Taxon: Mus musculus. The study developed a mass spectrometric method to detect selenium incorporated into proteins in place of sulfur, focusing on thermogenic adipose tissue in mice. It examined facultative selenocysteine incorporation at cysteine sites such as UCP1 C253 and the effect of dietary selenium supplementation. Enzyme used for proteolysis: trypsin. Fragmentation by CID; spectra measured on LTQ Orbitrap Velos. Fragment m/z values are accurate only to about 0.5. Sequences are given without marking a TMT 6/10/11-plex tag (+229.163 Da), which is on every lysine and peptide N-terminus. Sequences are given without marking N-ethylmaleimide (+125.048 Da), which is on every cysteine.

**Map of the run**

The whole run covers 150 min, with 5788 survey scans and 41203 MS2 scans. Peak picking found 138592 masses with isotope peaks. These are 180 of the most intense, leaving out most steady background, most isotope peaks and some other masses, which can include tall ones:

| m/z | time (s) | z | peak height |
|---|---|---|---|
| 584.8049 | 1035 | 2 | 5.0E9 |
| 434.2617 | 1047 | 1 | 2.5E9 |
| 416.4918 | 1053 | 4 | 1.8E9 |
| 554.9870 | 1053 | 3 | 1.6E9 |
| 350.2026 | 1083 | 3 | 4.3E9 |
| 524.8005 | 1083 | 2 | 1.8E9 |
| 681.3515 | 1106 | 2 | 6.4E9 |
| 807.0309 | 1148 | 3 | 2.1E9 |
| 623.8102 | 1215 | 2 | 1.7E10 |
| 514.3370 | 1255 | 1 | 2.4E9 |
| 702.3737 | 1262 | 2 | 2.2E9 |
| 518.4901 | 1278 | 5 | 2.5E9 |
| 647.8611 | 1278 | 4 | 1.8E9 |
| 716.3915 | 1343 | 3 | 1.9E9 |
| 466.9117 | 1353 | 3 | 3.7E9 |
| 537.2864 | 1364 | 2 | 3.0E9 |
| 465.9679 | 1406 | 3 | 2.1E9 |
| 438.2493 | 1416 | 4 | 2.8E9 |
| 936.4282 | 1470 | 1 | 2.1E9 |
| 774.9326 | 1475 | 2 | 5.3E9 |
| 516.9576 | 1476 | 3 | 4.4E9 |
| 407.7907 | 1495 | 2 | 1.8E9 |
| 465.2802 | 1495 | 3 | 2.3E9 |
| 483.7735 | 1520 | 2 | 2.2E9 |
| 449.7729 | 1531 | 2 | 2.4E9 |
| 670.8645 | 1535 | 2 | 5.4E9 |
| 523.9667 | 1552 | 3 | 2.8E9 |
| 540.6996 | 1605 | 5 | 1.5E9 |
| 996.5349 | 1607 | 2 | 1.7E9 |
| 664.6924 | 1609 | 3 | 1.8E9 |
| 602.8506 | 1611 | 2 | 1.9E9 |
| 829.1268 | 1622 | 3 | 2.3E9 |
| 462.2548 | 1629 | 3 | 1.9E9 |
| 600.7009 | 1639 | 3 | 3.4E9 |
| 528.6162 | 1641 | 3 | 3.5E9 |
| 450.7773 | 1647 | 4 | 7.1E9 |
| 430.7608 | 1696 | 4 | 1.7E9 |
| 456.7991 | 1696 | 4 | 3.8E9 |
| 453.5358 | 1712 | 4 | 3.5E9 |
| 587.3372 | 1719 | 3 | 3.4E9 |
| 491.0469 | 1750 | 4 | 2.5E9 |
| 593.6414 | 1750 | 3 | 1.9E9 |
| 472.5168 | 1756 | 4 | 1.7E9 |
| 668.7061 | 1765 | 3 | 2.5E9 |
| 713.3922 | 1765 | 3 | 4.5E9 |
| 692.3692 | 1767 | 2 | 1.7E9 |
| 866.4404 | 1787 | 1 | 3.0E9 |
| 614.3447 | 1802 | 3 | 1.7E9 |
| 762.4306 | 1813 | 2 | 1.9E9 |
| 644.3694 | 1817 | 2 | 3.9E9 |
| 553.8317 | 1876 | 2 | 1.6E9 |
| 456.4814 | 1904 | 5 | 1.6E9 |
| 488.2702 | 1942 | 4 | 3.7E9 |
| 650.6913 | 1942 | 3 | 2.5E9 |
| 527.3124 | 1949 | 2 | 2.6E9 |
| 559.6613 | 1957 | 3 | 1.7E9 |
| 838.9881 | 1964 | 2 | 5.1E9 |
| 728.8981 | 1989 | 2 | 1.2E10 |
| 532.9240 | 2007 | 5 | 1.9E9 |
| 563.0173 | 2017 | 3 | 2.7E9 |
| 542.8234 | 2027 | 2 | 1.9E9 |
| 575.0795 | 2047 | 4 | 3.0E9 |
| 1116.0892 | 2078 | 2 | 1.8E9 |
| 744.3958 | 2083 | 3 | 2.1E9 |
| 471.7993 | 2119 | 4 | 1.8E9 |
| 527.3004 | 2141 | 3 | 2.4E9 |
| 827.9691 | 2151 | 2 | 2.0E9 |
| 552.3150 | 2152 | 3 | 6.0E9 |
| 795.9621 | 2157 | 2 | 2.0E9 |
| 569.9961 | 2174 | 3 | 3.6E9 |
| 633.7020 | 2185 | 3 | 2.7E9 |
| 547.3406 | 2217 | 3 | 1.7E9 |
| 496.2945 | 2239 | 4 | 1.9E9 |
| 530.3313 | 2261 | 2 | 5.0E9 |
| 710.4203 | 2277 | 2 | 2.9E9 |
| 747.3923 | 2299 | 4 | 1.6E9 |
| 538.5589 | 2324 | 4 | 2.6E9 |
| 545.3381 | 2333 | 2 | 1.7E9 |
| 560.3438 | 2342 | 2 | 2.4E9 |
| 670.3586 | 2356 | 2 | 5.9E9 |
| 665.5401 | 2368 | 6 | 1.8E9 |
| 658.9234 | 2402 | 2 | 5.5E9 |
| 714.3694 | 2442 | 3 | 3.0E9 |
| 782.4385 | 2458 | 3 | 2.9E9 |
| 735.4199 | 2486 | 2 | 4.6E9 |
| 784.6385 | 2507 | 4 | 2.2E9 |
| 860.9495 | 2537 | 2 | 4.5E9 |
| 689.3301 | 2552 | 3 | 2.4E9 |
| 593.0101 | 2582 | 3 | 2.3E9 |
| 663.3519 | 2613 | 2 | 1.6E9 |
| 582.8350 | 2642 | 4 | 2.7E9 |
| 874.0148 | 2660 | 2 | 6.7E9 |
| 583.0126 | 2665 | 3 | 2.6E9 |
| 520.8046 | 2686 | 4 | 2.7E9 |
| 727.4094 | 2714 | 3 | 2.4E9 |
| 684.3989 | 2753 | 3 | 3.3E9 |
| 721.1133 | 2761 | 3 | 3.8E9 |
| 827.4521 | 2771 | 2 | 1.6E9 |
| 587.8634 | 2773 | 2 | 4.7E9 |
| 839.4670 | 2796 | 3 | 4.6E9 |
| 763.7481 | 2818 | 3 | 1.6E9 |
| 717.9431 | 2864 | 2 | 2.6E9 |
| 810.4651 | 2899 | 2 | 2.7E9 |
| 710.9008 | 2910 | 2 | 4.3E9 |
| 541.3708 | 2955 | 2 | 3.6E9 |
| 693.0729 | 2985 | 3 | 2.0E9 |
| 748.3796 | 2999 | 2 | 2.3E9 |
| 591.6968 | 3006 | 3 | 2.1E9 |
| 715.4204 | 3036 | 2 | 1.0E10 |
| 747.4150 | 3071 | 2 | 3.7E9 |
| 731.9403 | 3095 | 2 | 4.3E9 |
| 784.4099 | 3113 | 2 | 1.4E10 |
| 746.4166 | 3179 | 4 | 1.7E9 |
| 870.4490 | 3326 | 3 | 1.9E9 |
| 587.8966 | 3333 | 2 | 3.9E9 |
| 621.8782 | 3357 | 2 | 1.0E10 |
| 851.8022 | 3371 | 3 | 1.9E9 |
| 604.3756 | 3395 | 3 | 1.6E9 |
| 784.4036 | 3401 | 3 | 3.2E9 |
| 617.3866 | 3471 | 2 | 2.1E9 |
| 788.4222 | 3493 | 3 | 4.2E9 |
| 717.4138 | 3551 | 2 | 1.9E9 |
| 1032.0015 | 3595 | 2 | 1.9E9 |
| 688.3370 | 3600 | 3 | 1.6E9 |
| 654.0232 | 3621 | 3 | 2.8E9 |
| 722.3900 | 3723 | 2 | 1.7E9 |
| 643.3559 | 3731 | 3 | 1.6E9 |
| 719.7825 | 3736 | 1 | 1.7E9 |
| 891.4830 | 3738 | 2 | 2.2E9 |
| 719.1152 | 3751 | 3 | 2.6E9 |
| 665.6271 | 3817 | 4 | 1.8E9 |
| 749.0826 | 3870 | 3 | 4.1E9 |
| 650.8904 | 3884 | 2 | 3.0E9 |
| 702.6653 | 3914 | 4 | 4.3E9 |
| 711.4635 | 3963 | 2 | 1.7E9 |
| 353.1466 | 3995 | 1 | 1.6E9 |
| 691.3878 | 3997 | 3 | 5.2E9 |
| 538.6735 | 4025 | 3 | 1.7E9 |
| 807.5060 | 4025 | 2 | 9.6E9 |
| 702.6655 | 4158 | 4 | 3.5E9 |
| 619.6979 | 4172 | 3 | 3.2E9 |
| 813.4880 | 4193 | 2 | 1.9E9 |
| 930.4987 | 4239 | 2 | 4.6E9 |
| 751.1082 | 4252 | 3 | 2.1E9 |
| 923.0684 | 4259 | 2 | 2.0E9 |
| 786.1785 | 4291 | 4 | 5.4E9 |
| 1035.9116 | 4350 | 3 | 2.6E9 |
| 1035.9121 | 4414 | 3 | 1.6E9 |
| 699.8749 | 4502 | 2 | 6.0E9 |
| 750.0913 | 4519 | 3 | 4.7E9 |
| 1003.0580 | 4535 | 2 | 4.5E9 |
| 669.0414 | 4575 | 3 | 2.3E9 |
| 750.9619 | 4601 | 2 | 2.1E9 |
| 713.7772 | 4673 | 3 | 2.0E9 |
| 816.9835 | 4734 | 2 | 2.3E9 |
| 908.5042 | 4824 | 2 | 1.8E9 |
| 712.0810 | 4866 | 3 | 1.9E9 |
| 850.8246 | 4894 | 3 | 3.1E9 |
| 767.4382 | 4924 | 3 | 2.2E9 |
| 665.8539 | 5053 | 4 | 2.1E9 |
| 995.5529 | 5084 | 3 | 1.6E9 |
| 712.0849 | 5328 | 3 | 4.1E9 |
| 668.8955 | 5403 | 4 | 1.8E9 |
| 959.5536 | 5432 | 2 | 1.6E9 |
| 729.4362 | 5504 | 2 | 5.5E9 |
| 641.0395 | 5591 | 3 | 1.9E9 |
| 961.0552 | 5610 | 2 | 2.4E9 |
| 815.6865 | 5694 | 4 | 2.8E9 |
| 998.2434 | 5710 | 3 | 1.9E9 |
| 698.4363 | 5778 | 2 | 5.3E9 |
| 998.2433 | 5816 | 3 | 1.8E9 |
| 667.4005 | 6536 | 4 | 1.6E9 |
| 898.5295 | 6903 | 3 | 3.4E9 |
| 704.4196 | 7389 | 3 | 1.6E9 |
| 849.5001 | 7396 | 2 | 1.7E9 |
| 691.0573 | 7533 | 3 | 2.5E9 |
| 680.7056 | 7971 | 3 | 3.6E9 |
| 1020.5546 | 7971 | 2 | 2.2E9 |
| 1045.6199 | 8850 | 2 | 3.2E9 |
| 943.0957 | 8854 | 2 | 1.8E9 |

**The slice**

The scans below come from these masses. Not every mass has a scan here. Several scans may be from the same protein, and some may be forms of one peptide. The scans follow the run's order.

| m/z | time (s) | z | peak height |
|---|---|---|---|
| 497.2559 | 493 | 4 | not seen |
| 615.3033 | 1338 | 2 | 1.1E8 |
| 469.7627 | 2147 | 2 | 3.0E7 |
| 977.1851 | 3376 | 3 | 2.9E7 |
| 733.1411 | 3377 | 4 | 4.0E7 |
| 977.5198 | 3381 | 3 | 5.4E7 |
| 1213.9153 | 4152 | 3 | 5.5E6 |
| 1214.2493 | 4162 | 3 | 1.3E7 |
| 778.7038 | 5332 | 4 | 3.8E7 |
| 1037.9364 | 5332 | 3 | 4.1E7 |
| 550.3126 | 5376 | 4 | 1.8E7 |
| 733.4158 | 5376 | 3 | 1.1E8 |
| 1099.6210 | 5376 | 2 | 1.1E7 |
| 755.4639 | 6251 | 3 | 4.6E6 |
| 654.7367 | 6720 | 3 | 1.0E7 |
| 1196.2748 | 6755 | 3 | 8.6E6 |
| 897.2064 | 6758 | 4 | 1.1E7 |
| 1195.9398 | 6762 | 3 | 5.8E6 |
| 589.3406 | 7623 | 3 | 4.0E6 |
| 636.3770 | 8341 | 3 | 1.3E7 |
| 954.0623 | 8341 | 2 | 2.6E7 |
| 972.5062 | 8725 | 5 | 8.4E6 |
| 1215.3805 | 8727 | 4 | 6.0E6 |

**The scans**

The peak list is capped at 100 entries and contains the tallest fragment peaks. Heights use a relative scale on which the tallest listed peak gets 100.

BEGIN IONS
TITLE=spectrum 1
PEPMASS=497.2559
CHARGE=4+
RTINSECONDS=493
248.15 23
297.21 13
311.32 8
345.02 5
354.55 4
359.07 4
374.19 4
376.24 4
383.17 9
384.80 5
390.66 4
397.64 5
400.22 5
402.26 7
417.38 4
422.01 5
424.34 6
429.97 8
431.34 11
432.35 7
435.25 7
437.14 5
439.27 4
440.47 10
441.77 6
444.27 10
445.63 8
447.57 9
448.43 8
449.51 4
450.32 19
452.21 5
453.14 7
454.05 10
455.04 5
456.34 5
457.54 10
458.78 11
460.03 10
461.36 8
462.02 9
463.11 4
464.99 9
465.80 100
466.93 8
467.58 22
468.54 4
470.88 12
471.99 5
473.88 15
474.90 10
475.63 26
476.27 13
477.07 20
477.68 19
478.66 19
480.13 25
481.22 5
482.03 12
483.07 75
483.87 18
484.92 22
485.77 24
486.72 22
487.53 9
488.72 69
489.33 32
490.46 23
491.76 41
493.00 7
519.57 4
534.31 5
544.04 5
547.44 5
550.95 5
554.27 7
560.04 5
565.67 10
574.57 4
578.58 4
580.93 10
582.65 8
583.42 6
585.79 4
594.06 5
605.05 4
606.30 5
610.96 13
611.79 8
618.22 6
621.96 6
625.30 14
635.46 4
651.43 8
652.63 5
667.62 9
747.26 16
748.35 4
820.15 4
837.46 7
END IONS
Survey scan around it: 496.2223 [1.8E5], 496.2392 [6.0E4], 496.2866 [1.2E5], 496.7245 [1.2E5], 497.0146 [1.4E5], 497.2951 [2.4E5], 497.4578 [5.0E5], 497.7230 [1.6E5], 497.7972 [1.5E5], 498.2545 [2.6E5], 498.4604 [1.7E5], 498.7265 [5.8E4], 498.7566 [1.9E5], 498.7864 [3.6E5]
Possible identities: no reliable match

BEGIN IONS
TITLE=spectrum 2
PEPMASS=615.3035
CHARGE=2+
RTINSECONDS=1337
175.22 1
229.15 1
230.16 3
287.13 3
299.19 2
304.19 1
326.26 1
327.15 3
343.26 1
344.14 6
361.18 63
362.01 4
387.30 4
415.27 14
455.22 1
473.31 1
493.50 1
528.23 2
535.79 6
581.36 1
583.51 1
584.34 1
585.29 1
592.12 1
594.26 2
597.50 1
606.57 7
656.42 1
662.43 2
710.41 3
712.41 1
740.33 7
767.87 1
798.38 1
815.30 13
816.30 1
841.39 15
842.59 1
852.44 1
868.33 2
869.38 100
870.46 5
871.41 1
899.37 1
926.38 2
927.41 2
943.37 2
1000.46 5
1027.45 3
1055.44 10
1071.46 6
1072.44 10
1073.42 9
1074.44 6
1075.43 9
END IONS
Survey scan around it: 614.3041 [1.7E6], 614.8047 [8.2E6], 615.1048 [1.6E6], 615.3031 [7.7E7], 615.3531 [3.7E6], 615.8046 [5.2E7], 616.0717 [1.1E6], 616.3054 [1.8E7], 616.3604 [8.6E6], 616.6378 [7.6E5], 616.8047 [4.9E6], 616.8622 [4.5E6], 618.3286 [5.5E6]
Possible identities:
1. GQPCEWR | 98%
From: Endoplasmic reticulum transmembrane helix translocase (Atp13a1, Q9EPE9)
Identified fragments:
y2 361.18
y5 815.30
b1 287.13
b2 415.27
b4 740.33
b5 869.38
b6 1055.44
y2-NH3 344.14
a2 387.30
a5 841.39
a6 1027.45
y2 isotope 362.01
y5 isotope 816.30
b5 isotope 870.46

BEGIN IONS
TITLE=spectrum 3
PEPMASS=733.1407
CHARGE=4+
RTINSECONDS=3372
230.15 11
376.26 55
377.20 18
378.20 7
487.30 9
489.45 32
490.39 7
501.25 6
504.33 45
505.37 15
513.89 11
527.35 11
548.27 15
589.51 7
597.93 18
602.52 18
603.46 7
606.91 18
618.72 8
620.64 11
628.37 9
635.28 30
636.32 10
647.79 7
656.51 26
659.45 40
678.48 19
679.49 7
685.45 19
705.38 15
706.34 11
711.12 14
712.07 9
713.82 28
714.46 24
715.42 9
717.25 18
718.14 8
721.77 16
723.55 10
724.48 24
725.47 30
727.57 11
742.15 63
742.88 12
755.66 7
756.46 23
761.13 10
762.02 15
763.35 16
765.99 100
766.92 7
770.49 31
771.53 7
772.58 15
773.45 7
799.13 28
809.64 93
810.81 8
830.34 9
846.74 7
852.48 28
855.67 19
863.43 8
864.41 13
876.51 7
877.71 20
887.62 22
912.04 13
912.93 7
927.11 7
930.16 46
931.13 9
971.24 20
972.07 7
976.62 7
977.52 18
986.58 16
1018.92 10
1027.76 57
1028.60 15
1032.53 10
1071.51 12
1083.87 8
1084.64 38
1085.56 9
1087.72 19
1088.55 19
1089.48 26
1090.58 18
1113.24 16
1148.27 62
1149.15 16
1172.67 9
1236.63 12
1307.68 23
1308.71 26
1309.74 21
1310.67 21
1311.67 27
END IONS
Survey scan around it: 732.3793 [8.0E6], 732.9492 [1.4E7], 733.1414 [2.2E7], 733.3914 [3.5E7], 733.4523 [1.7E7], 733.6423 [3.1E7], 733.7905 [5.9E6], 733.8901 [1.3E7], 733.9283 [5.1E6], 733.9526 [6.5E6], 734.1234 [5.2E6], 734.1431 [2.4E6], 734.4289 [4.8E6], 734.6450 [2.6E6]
Possible identities:
1. QNGVQPSMPTAAERDEILGAMQK | 90%
From: Coiled-coil-helix-coiled-coil-helix domain-containing protein 7 (Chchd7, Q8K2Q5)
Identified fragments:
y1 376.26
y2 504.33
y3 635.28
y5 763.35
y6 876.51
y15++ 930.16
y18++ 1087.72
y18+++ 725.47
b4 628.37
b5 756.46
b8 1071.51
b16++ 971.24
b17++ 1027.76
b20++ 1148.27
y2-NH3 487.30
a3 501.25
y1 isotope 377.20
y2 isotope 505.37
y3 isotope 636.32

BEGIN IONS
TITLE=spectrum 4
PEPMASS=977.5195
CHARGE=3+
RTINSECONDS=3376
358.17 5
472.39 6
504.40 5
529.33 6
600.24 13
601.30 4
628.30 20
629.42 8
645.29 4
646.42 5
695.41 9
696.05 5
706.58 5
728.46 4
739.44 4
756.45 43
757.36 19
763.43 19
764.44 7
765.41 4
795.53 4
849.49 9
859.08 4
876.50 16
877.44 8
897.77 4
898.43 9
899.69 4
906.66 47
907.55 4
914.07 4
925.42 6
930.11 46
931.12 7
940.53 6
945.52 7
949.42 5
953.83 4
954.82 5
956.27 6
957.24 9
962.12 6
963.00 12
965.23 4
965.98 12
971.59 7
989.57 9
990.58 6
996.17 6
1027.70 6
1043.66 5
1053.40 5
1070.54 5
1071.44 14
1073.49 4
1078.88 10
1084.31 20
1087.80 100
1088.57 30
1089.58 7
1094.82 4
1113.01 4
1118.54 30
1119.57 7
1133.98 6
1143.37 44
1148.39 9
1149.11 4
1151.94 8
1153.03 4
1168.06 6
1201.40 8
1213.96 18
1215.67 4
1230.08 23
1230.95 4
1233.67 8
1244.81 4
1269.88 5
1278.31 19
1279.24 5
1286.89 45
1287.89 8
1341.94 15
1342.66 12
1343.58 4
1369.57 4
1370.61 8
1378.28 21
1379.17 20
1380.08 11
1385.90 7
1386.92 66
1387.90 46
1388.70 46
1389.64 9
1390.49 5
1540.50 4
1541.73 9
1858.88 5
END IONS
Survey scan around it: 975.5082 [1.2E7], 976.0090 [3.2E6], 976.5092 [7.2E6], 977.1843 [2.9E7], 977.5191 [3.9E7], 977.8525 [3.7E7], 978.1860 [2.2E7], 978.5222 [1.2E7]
Possible identities:
1. QNGVQPSMPTAAERDEILGAMQK picked at isotope +1 | 98%
From: Coiled-coil-helix-coiled-coil-helix domain-containing protein 7 (Chchd7, Q8K2Q5)
Identified fragments:
y2 504.40
y5 763.43
y6 876.50
y7 989.57
y8 1118.54
y9 1233.67
y10++ 695.41
y12++ 795.53
y15 1858.88
y15++ 930.11
y18++ 1087.80
y19++ 1151.94
y20++ 1201.40
y21++ 1230.08
y22++ 1286.89
b1 358.17
b3 529.33
b4 628.30
b5 756.45
b7 940.53
b8 1071.44
b15++ 906.66
b17++ 1027.70
b18++ 1084.31
b20++ 1148.39
b21++ 1213.96
y9-H2O 1215.67
b5-NH3 739.44
b8-H2O 1053.40
a4 600.24
b4 isotope 629.42
b5 isotope 757.36
y5 isotope 764.44
y6 isotope 877.44
y7 isotope 990.58
y8 isotope 1119.57

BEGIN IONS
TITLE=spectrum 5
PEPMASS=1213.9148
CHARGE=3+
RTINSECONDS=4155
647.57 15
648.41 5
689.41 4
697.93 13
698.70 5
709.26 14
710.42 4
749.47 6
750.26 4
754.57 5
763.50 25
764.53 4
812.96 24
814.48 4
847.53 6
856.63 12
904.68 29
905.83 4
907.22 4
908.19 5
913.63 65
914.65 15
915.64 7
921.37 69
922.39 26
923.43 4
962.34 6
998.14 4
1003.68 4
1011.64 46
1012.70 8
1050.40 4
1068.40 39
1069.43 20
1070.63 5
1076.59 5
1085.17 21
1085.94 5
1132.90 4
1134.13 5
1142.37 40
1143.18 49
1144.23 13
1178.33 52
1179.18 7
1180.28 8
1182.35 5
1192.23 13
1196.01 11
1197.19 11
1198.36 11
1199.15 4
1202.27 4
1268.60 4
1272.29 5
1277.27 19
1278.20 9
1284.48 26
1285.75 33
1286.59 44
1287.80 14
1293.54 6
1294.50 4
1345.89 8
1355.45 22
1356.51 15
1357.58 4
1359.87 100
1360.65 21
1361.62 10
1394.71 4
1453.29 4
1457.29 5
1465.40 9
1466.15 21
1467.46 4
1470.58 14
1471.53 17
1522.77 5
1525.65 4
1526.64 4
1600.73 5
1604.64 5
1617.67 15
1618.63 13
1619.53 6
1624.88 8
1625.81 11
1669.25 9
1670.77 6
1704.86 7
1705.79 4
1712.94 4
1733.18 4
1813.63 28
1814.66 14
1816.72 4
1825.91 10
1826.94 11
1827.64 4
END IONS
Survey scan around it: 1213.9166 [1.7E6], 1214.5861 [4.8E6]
Possible identities:
1. KGSQMSTDTMVSN(+0.98)PVFDASEFPDNYEAGR | 50%
2. KGSQMSTDTMVSNPVFDASEFPDNYEAGR picked at isotope +1 | 40%
The 1 Da shift has two readings: isotope or deamidation.
From: Ral GTPase-activating protein subunit beta (Ralgapb, Q8BQZ4)
Identified fragments, taking the likeliest candidate:
y6 709.26
y8 921.37
y9 1068.40
y11 1284.48
y12 1355.45
y13 1470.58
y14 1617.67
y16 1813.63
y16++ 907.22
b8 1293.54
b8++ 647.57
b9 1394.71
b9++ 697.93
b10 1525.65
b10++ 763.50
b11 1624.88
b11++ 812.96
b12++ 856.63
b13++ 913.63
b15++ 1011.64
b17++ 1143.18
b20++ 1286.59
b21++ 1359.87
b23++ 1466.15
b25++ 1604.64
b26++ 1669.25
b27++ 1704.86
b28++ 1733.18
y9-H2O 1050.40
b18++ or b7 1178.33
y6 isotope 710.42
y8 isotope 922.39
y9 isotope 1069.43
b8 isotope 1294.50
y12 isotope 1356.51
b10 isotope 1526.64
y14 isotope 1618.63
y16 isotope 1814.66

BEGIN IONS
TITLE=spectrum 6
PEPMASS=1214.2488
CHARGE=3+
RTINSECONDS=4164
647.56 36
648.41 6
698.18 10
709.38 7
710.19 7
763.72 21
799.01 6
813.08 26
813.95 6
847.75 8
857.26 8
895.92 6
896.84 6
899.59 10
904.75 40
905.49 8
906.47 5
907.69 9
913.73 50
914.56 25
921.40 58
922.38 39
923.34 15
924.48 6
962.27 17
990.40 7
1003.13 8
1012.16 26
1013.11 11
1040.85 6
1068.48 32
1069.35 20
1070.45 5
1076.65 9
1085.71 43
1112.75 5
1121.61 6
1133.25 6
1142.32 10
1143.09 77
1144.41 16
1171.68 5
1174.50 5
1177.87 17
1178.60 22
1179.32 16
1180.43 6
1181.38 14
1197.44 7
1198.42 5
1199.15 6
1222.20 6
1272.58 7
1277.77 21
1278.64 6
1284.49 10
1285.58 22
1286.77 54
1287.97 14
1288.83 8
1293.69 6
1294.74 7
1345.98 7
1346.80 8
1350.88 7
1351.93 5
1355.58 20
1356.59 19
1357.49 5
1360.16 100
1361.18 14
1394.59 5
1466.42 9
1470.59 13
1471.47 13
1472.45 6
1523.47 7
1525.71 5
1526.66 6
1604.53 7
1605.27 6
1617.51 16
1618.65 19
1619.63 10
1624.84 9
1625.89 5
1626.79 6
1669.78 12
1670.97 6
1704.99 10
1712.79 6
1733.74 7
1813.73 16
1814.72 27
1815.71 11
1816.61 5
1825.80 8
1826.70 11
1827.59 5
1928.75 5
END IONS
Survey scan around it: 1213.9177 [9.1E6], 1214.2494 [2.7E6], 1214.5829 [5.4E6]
Possible identities:
1. KGSQMSTDTMVSN(+0.98)PVFDASEFPDNYEAGR picked at isotope +1 | 75%
2. KGSQ(+0.98)MSTDTMVSNPVFDASEFPDNYEAGR picked at isotope +1 | 15%
From: Ral GTPase-activating protein subunit beta (Ralgapb, Q8BQZ4)
Identified fragments, taking the likeliest candidate:
y6 709.38
y8 921.40
y9 1068.48
y10 1197.44
y11 1284.49
y12 1355.58
y13 1470.59
y16 1813.73
y16++ 907.69
y17 1928.75
b8 1293.69
b8++ 647.56
b9 1394.59
b9++ 698.18
b10 1525.71
b10++ 763.72
b11 1624.84
b11++ 813.08
b13++ 913.73
b15++ 1012.16
b16++ 1085.71
b17++ 1143.09
b19++ 1222.20
b20++ 1286.77
b21++ 1360.16
b23++ 1466.42
b27++ 1704.99
b16-H2O++ 1076.65
b20-H2O++ 1277.77
b7 or b18++ 1178.60
y8 isotope 922.38
y9 isotope 1069.35
y10 isotope 1198.42
y12 isotope 1356.59
y13 isotope 1471.47
b11 isotope 1625.89

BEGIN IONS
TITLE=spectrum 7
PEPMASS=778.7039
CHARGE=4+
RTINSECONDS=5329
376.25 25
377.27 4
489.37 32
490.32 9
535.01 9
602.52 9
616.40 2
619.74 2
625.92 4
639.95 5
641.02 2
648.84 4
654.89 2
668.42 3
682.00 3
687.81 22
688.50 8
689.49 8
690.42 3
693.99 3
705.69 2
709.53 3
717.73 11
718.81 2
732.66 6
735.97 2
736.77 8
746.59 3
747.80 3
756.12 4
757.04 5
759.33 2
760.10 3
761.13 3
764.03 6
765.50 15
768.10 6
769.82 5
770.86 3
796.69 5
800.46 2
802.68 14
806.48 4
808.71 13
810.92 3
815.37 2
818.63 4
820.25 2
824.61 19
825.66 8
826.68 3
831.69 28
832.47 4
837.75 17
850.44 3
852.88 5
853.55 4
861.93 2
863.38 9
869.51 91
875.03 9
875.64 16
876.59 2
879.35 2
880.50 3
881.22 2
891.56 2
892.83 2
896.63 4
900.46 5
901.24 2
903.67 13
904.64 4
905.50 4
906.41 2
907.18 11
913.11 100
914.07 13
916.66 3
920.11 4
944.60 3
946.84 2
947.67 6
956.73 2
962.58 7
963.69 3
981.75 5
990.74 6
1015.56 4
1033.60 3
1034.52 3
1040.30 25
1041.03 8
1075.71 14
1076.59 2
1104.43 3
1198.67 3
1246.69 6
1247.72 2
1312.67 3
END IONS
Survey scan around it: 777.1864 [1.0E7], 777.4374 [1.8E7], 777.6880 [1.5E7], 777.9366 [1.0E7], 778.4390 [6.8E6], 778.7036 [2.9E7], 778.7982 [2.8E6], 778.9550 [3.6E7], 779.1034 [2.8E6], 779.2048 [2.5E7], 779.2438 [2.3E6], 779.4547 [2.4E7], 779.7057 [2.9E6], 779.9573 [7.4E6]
Possible identities:
1. EVANAVVRPLGQALGTSSVAGSESLLK | 99%
From: Ral GTPase-activating protein subunit beta (Ralgapb, Q8BQZ4)
Identified fragments:
y1 376.25
y2 489.37
y3 602.52
y4 689.49
y5 818.63
y6 905.50
y7 962.58
y8 1033.60
b8++ 535.01
b14++ 824.61
b16++ 903.67
b19++ 1040.30
b20++ 1075.71
y1 isotope 377.27
y2 isotope 490.32
y4 isotope 690.42
y6 isotope 906.41
y7 isotope 963.69
y8 isotope 1034.52

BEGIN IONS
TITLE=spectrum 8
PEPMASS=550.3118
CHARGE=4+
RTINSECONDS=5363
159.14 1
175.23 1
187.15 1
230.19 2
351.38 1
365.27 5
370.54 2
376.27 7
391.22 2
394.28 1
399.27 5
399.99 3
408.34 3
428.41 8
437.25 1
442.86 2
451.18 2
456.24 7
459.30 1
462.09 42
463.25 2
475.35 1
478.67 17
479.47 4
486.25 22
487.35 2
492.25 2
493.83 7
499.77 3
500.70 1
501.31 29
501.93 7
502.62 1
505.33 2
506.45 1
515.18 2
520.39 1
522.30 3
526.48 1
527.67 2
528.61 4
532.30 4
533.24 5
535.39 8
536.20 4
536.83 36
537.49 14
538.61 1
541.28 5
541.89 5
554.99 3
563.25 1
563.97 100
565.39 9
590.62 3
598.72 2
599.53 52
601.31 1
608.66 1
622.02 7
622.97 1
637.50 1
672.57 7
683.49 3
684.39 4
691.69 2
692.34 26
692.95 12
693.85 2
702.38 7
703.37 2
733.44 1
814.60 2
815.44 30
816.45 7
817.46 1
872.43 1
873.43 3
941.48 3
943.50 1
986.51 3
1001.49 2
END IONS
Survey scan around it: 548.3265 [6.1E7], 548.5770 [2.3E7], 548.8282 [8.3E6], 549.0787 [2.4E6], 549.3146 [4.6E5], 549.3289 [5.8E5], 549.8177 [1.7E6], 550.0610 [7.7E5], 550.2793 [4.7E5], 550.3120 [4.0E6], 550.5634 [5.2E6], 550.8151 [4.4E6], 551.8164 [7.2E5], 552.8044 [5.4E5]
Possible identities:
1. LE(+14.02)DTLWAGLTDQHVK | 85%
From: 3-ketoacyl-CoA thiolase, mitochondrial (Acaa2, Q8BWT1)
Identified fragments:
y1 376.27
y5++ 428.41
y6++ 478.67
y7++ 535.39
y8++ 563.97
y9++ 599.53
y10++ 692.34
y10+++ 462.09
b2 486.25
b4 702.38
b5 815.44
b6++ 501.31
b7++ 536.83
b8++ 565.39
b9++ 622.02
b10++ 672.57
b4-H2O 684.39
b2 isotope 487.35
b4 isotope 703.37
b5 isotope 816.45

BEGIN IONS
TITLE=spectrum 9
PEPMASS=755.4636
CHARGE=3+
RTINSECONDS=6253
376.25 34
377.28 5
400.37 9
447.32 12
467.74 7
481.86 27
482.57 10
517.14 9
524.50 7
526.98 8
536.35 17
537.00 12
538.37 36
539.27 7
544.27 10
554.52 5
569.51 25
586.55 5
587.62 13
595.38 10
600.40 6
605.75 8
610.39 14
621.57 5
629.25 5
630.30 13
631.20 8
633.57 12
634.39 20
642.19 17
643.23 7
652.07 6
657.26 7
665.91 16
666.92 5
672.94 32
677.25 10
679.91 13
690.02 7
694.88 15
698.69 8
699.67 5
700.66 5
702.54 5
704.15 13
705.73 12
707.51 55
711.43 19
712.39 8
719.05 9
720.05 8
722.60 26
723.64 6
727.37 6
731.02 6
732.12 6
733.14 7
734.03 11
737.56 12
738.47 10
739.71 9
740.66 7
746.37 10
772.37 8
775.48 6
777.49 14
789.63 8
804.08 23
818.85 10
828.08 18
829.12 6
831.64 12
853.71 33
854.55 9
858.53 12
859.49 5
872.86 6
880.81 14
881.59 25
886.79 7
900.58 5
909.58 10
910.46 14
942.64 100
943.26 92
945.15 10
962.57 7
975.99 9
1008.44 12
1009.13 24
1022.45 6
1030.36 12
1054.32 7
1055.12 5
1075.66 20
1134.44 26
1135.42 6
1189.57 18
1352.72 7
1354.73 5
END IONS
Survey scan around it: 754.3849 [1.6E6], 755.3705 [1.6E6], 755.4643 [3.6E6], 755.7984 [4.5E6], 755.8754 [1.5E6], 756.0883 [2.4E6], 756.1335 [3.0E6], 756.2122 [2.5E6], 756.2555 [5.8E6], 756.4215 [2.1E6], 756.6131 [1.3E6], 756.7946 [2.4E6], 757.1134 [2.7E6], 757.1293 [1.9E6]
Possible identities:
1. KVLYLPSFFTYAK | 99%
From: Mitochondrial carrier homolog 1 (Mtch1, Q791T5)
Identified fragments:
y1 376.25
y2 447.32
y3 610.39
y4 711.43
y5 858.53
y8 1189.57
y8++ 595.38
y9++ 652.07
b3++ 400.37
b4 962.57
b4++ 481.86
b5 1075.66
b5++ 538.37
b7++ 630.30
b8++ 704.15
b9++ 777.49
b10++ 828.08
b11++ 909.58
b12++ 945.15
y1 isotope 377.28
y4 isotope 712.39
y5 isotope 859.49

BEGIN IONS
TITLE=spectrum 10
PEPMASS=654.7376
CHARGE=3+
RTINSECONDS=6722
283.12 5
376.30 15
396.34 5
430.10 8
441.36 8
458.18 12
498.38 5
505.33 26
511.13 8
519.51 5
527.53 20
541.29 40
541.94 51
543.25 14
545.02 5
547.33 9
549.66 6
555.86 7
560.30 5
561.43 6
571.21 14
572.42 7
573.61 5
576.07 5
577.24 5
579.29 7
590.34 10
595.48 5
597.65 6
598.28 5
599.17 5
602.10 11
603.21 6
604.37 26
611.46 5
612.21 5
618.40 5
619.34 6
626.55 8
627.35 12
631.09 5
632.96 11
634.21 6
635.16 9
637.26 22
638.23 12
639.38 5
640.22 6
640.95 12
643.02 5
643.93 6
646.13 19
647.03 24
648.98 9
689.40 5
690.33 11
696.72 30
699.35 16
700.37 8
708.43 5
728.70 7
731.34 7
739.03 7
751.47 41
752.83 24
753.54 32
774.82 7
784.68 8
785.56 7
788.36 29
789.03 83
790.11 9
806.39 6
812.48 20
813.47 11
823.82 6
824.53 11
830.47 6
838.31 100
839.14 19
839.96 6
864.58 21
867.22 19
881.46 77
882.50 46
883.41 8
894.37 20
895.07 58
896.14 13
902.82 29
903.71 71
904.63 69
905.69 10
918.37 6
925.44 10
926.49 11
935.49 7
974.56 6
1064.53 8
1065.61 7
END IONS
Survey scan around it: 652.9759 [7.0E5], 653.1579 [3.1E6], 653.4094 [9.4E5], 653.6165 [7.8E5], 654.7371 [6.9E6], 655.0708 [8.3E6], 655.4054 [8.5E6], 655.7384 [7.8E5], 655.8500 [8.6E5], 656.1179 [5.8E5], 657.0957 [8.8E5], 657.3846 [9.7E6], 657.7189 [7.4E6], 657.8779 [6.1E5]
Possible identities:
1. CLQLLRPGGVLAVLR | 99%
From: Catechol O-methyltransferase domain-containing protein 1 (Comtd1, Q8BIG7)
Identified fragments:
y9 881.46
y10++ 519.51
y11++ 576.07
b3 699.35
b4 812.48
b5 925.44
b6++ 541.29
b7++ 590.34
b8++ 618.40
b9++ 647.03
b12++ 788.36
b13++ 838.31
a2 543.25
y9++ or y4-NH3 441.36
b1 or y4 458.18
b2 or y5 571.21
y13++ or b10++ 696.72
b11++ or y14++ 752.83
parent-H2O+++ 648.98
b3 isotope 700.37
b4 isotope 813.47
y9 isotope 882.50

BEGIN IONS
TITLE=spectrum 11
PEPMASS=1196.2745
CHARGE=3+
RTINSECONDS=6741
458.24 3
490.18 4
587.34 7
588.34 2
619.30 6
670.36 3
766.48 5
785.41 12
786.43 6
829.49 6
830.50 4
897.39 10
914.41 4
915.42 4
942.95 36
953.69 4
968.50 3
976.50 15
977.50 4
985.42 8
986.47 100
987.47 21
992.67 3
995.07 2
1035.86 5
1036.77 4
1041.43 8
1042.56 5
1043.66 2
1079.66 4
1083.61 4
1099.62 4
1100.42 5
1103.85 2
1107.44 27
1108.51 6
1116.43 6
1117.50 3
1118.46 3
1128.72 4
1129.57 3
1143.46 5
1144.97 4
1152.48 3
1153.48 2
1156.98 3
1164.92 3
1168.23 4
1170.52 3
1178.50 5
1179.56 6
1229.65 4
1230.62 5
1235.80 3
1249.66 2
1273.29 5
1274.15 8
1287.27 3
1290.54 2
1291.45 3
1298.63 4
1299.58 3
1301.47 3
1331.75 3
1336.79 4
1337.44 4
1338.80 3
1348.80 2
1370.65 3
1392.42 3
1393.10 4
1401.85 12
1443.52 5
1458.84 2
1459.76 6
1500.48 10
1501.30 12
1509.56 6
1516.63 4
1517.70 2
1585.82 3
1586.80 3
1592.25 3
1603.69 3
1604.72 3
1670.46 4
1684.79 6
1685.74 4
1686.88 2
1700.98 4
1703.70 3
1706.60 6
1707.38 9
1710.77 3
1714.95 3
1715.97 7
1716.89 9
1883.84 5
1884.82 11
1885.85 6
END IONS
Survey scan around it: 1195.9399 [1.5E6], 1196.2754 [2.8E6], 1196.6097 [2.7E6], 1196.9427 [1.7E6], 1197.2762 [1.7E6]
Possible identities:
1. CIVDEAMLTGESVPQMKEPIEDLSPDR picked at isotope +1 | 85%
2. CIVDEAMLTGESVPQ(+0.98)MKEPIEDLSPDR | 15%
The 1 Da shift has two readings: isotope or deamidation.
From: Endoplasmic reticulum transmembrane helix translocase (Atp13a1, Q9EPE9)
Identified fragments, taking the likeliest candidate:
y5 587.34
y9 1041.43
y10 1170.52
y14 1883.84
y14++ 942.95
y18++ 1128.72
y22++ 1336.79
y24++ 1458.84
b1 458.24
b3 670.36
b4 785.41
b5 914.41
b6 985.42
b7 1116.43
b8 1229.65
b11 1516.63
b12 1603.69
b22++ 1500.48
y10-H2O 1152.48
b5-NH3 897.39
b13-H2O 1684.79
y5 isotope 588.34
b4 isotope 786.43
y9 isotope 1042.56
b7 isotope 1117.50
b11 isotope 1517.70
b12 isotope 1604.72
b13-H2O isotope 1685.74

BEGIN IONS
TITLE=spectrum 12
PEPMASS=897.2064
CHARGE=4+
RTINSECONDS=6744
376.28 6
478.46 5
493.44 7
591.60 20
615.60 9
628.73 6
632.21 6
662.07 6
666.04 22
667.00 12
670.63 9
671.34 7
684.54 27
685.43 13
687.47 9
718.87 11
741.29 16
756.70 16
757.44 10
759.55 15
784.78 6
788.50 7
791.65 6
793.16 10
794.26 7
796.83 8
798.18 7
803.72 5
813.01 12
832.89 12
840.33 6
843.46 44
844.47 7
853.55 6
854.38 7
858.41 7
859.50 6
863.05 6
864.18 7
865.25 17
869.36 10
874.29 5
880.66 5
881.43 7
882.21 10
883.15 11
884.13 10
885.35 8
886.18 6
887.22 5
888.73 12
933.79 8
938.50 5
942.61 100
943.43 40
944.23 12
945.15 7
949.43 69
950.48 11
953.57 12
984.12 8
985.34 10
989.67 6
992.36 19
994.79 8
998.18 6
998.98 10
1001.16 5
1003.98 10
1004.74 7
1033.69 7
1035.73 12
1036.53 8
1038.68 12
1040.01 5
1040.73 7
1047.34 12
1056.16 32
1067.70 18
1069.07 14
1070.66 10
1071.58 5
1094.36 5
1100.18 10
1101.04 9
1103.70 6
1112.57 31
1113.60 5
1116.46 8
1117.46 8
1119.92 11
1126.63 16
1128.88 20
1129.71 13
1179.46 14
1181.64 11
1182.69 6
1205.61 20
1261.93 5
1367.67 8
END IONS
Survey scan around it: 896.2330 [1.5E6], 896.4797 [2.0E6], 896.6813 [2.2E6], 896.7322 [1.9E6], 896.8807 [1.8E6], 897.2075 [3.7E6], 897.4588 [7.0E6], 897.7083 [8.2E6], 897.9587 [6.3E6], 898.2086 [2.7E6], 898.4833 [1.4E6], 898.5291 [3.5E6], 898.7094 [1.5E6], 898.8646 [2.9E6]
Possible identities:
1. CIVDEAMLTGESVPQMKEPIEDLSPDR | 90%
From: Endoplasmic reticulum transmembrane helix translocase (Atp13a1, Q9EPE9)
Identified fragments:
y14++ 942.61
y15++ 992.36
y16++ 1035.73
y17++ 1100.18
y18++ 1128.88
y19++ 1179.46
b6 985.34
b7 1116.46
a4 757.44

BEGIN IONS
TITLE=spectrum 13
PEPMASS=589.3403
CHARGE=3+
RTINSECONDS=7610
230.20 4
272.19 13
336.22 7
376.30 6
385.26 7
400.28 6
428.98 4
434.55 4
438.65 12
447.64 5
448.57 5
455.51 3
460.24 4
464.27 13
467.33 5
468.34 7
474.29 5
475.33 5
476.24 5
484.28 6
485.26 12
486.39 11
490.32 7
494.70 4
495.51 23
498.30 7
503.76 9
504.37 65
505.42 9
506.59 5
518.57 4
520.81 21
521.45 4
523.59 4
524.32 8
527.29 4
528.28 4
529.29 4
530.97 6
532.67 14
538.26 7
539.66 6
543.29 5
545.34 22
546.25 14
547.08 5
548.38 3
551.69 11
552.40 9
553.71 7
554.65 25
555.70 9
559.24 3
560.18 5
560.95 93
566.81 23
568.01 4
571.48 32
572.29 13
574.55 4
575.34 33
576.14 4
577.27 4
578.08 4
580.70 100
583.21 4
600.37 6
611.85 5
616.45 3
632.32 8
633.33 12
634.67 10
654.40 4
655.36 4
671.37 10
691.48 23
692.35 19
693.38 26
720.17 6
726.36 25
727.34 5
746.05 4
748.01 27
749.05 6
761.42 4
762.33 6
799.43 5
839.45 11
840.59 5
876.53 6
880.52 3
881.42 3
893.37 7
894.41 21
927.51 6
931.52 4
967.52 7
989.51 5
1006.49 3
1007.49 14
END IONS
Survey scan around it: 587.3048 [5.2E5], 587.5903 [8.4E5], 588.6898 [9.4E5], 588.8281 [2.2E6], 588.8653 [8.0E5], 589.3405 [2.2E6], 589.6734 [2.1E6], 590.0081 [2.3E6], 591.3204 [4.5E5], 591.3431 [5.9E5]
Possible identities:
1. LAWAQQLCLLPR | 90%
From: Ral GTPase-activating protein subunit beta (Ralgapb, Q8BQZ4)
Identified fragments:
y2 272.19
y3 385.26
y4 498.30
y5 726.36
y6 839.45
y7 967.52
b3 600.37
b4 671.37
b5 799.43
b6 927.51
b6++ 464.27
b7++ 520.81
b9++ 691.48
b10++ 748.01
y5 isotope 727.34
y6 isotope 840.59

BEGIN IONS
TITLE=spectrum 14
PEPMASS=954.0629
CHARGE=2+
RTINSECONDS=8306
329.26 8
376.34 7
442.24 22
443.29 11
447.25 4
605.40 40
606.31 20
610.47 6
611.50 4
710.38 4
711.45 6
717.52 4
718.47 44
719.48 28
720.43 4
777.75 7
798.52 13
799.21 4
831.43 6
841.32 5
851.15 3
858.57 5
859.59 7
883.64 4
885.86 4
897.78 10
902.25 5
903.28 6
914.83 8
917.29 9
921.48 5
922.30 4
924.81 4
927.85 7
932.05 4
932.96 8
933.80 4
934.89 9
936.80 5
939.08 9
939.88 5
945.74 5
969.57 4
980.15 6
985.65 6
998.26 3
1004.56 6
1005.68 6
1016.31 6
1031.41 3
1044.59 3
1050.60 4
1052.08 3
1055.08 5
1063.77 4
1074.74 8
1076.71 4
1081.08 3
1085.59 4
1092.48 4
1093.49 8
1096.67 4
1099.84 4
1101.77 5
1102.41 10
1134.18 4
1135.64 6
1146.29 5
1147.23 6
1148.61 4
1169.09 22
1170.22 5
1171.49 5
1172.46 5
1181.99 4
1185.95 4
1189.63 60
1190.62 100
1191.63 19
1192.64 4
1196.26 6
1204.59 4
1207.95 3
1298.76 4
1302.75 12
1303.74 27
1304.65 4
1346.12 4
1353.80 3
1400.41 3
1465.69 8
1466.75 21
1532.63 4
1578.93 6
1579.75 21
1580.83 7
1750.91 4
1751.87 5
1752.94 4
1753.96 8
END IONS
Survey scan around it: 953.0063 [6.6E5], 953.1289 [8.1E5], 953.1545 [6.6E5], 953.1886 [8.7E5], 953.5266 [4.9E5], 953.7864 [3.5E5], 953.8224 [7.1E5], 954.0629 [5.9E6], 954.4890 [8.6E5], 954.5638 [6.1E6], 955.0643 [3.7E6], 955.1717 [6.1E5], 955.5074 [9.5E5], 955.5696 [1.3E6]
Compared with scan 9, this peptide measures about 357.26 Da lighter. The peaks in common include that scan's y1, y2, y3, y4, y5 and y8. Moved by the same mass: scan 9's b4 to 605.40 (b3 here), b5 to 718.47 (b4 here).
Possible identities:
1. VLYLPSFFTYAK | 99%
From: Mitochondrial carrier homolog 1 (Mtch1, Q791T5)
Identified fragments:
y1 376.34
y2 447.25
y3 610.47
y4 711.45
y5 858.57
y6 1005.68
y8 1189.63
y9 1302.75
y11 1578.93
b1 329.26
b2 442.24
b3 605.40
b4 718.47
b5-NH3 798.52
b3 isotope 606.31

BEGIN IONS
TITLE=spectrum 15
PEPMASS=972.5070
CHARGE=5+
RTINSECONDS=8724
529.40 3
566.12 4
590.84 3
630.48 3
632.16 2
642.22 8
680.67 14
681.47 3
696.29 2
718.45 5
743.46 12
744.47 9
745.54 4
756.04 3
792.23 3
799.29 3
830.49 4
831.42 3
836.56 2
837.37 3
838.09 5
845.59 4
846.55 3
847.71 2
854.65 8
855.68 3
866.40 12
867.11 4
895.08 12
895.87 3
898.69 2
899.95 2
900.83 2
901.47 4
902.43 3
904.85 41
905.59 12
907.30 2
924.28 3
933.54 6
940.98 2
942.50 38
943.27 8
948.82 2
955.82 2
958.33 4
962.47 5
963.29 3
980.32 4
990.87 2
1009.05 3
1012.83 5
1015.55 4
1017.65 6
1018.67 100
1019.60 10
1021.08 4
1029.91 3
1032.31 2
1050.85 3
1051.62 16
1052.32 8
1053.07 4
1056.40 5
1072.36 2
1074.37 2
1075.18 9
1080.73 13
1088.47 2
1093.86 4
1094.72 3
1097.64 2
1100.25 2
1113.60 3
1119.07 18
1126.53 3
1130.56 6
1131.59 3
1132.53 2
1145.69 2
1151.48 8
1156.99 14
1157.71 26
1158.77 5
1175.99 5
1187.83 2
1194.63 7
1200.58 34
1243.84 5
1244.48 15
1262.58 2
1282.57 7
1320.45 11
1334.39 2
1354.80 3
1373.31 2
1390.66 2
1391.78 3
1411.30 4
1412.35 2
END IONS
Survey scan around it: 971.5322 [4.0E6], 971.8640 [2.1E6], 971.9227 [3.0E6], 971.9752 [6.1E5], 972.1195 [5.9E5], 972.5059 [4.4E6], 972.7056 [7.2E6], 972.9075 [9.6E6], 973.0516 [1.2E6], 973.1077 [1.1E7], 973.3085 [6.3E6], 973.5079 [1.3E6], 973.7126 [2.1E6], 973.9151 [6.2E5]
Possible identities:
1. LWTLSANDMEDDSVDLIDSDELLDPEDLKRPDPASLK | 99%
From: Anamorsin (Ciapin1, Q8WTY4)
Identified fragments:
y19+++ 866.40
y20+++ 904.85
y21+++ 942.50
y24+++ 1051.62
y27+++ 1156.99
b2 529.40
b4 743.46
b5 830.49
b6 901.47
b7 1015.55
b8 1130.56
b10 1390.66
b9-NH3 1244.48
b6 isotope 902.43
b8 isotope 1131.59
b10 isotope 1391.78

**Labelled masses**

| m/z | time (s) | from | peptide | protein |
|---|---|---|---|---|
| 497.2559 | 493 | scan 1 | no label | - |
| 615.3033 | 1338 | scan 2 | GQPCEWR | Atp13a1 |
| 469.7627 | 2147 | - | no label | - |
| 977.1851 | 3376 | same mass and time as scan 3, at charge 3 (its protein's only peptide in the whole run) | QNGVQPSMPTAAERDEILGAMQK | Chchd7 (rests on one peptide) |
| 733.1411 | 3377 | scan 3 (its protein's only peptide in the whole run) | QNGVQPSMPTAAERDEILGAMQK | Chchd7 (rests on one peptide) |
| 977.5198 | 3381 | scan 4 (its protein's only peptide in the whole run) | QNGVQPSMPTAAERDEILGAMQK picked at isotope +1 | Chchd7 (rests on one peptide) |
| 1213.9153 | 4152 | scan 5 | KGSQMSTDTMVSN(+0.98)PVFDASEFPDNYEAGR (uncertain) | Ralgapb |
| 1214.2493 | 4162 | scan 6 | KGSQMSTDTMVSN(+0.98)PVFDASEFPDNYEAGR picked at isotope +1 (uncertain) | Ralgapb |
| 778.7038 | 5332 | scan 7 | EVANAVVRPLGQALGTSSVAGSESLLK | Ralgapb |
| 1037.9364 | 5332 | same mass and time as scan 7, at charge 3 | EVANAVVRPLGQALGTSSVAGSESLLK | Ralgapb |
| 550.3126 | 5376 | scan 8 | LE(+14.02)DTLWAGLTDQHVK | Acaa2 |
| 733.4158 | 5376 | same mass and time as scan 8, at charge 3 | LE(+14.02)DTLWAGLTDQHVK | Acaa2 |
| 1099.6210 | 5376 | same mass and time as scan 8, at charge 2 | LE(+14.02)DTLWAGLTDQHVK | Acaa2 |
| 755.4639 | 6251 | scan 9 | KVLYLPSFFTYAK | Mtch1 |
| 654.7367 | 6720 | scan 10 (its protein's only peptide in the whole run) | CLQLLRPGGVLAVLR | Comtd1 (rests on one peptide) |
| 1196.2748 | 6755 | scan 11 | CIVDEAMLTGESVPQMKEPIEDLSPDR picked at isotope +1 | Atp13a1 |
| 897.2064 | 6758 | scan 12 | CIVDEAMLTGESVPQMKEPIEDLSPDR | Atp13a1 |
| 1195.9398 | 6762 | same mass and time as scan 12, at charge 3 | CIVDEAMLTGESVPQMKEPIEDLSPDR | Atp13a1 |
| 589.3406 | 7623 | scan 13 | LAWAQQLCLLPR | Ralgapb |
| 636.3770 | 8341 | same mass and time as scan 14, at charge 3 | VLYLPSFFTYAK | Mtch1 |
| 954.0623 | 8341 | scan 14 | VLYLPSFFTYAK | Mtch1 |
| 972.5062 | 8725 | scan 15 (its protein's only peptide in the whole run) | LWTLSANDMEDDSVDLIDSDELLDPEDLKRPDPASLK | Ciapin1 (rests on one peptide) |
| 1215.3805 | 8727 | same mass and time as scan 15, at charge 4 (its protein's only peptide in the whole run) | LWTLSANDMEDDSVDLIDSDELLDPEDLKRPDPASLK | Ciapin1 (rests on one peptide) |

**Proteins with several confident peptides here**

- Scans 2, 11 and 12: 2 peptides of Endoplasmic reticulum transmembrane helix translocase (Atp13a1, Q9EPE9). These scans cover residues 342-368 and 776-782 of its 1200 residues.
- Scans 5, 6, 7 and 13: 3 peptides of Ral GTPase-activating protein subunit beta (Ralgapb, Q8BQZ4). These scans cover residues 32-58, 497-525 and 974-985 of its 1484 residues.
- Scans 9 and 14: 2 peptides of Mitochondrial carrier homolog 1 (Mtch1, Q791T5). These scans cover residues 125-137 of its 389 residues.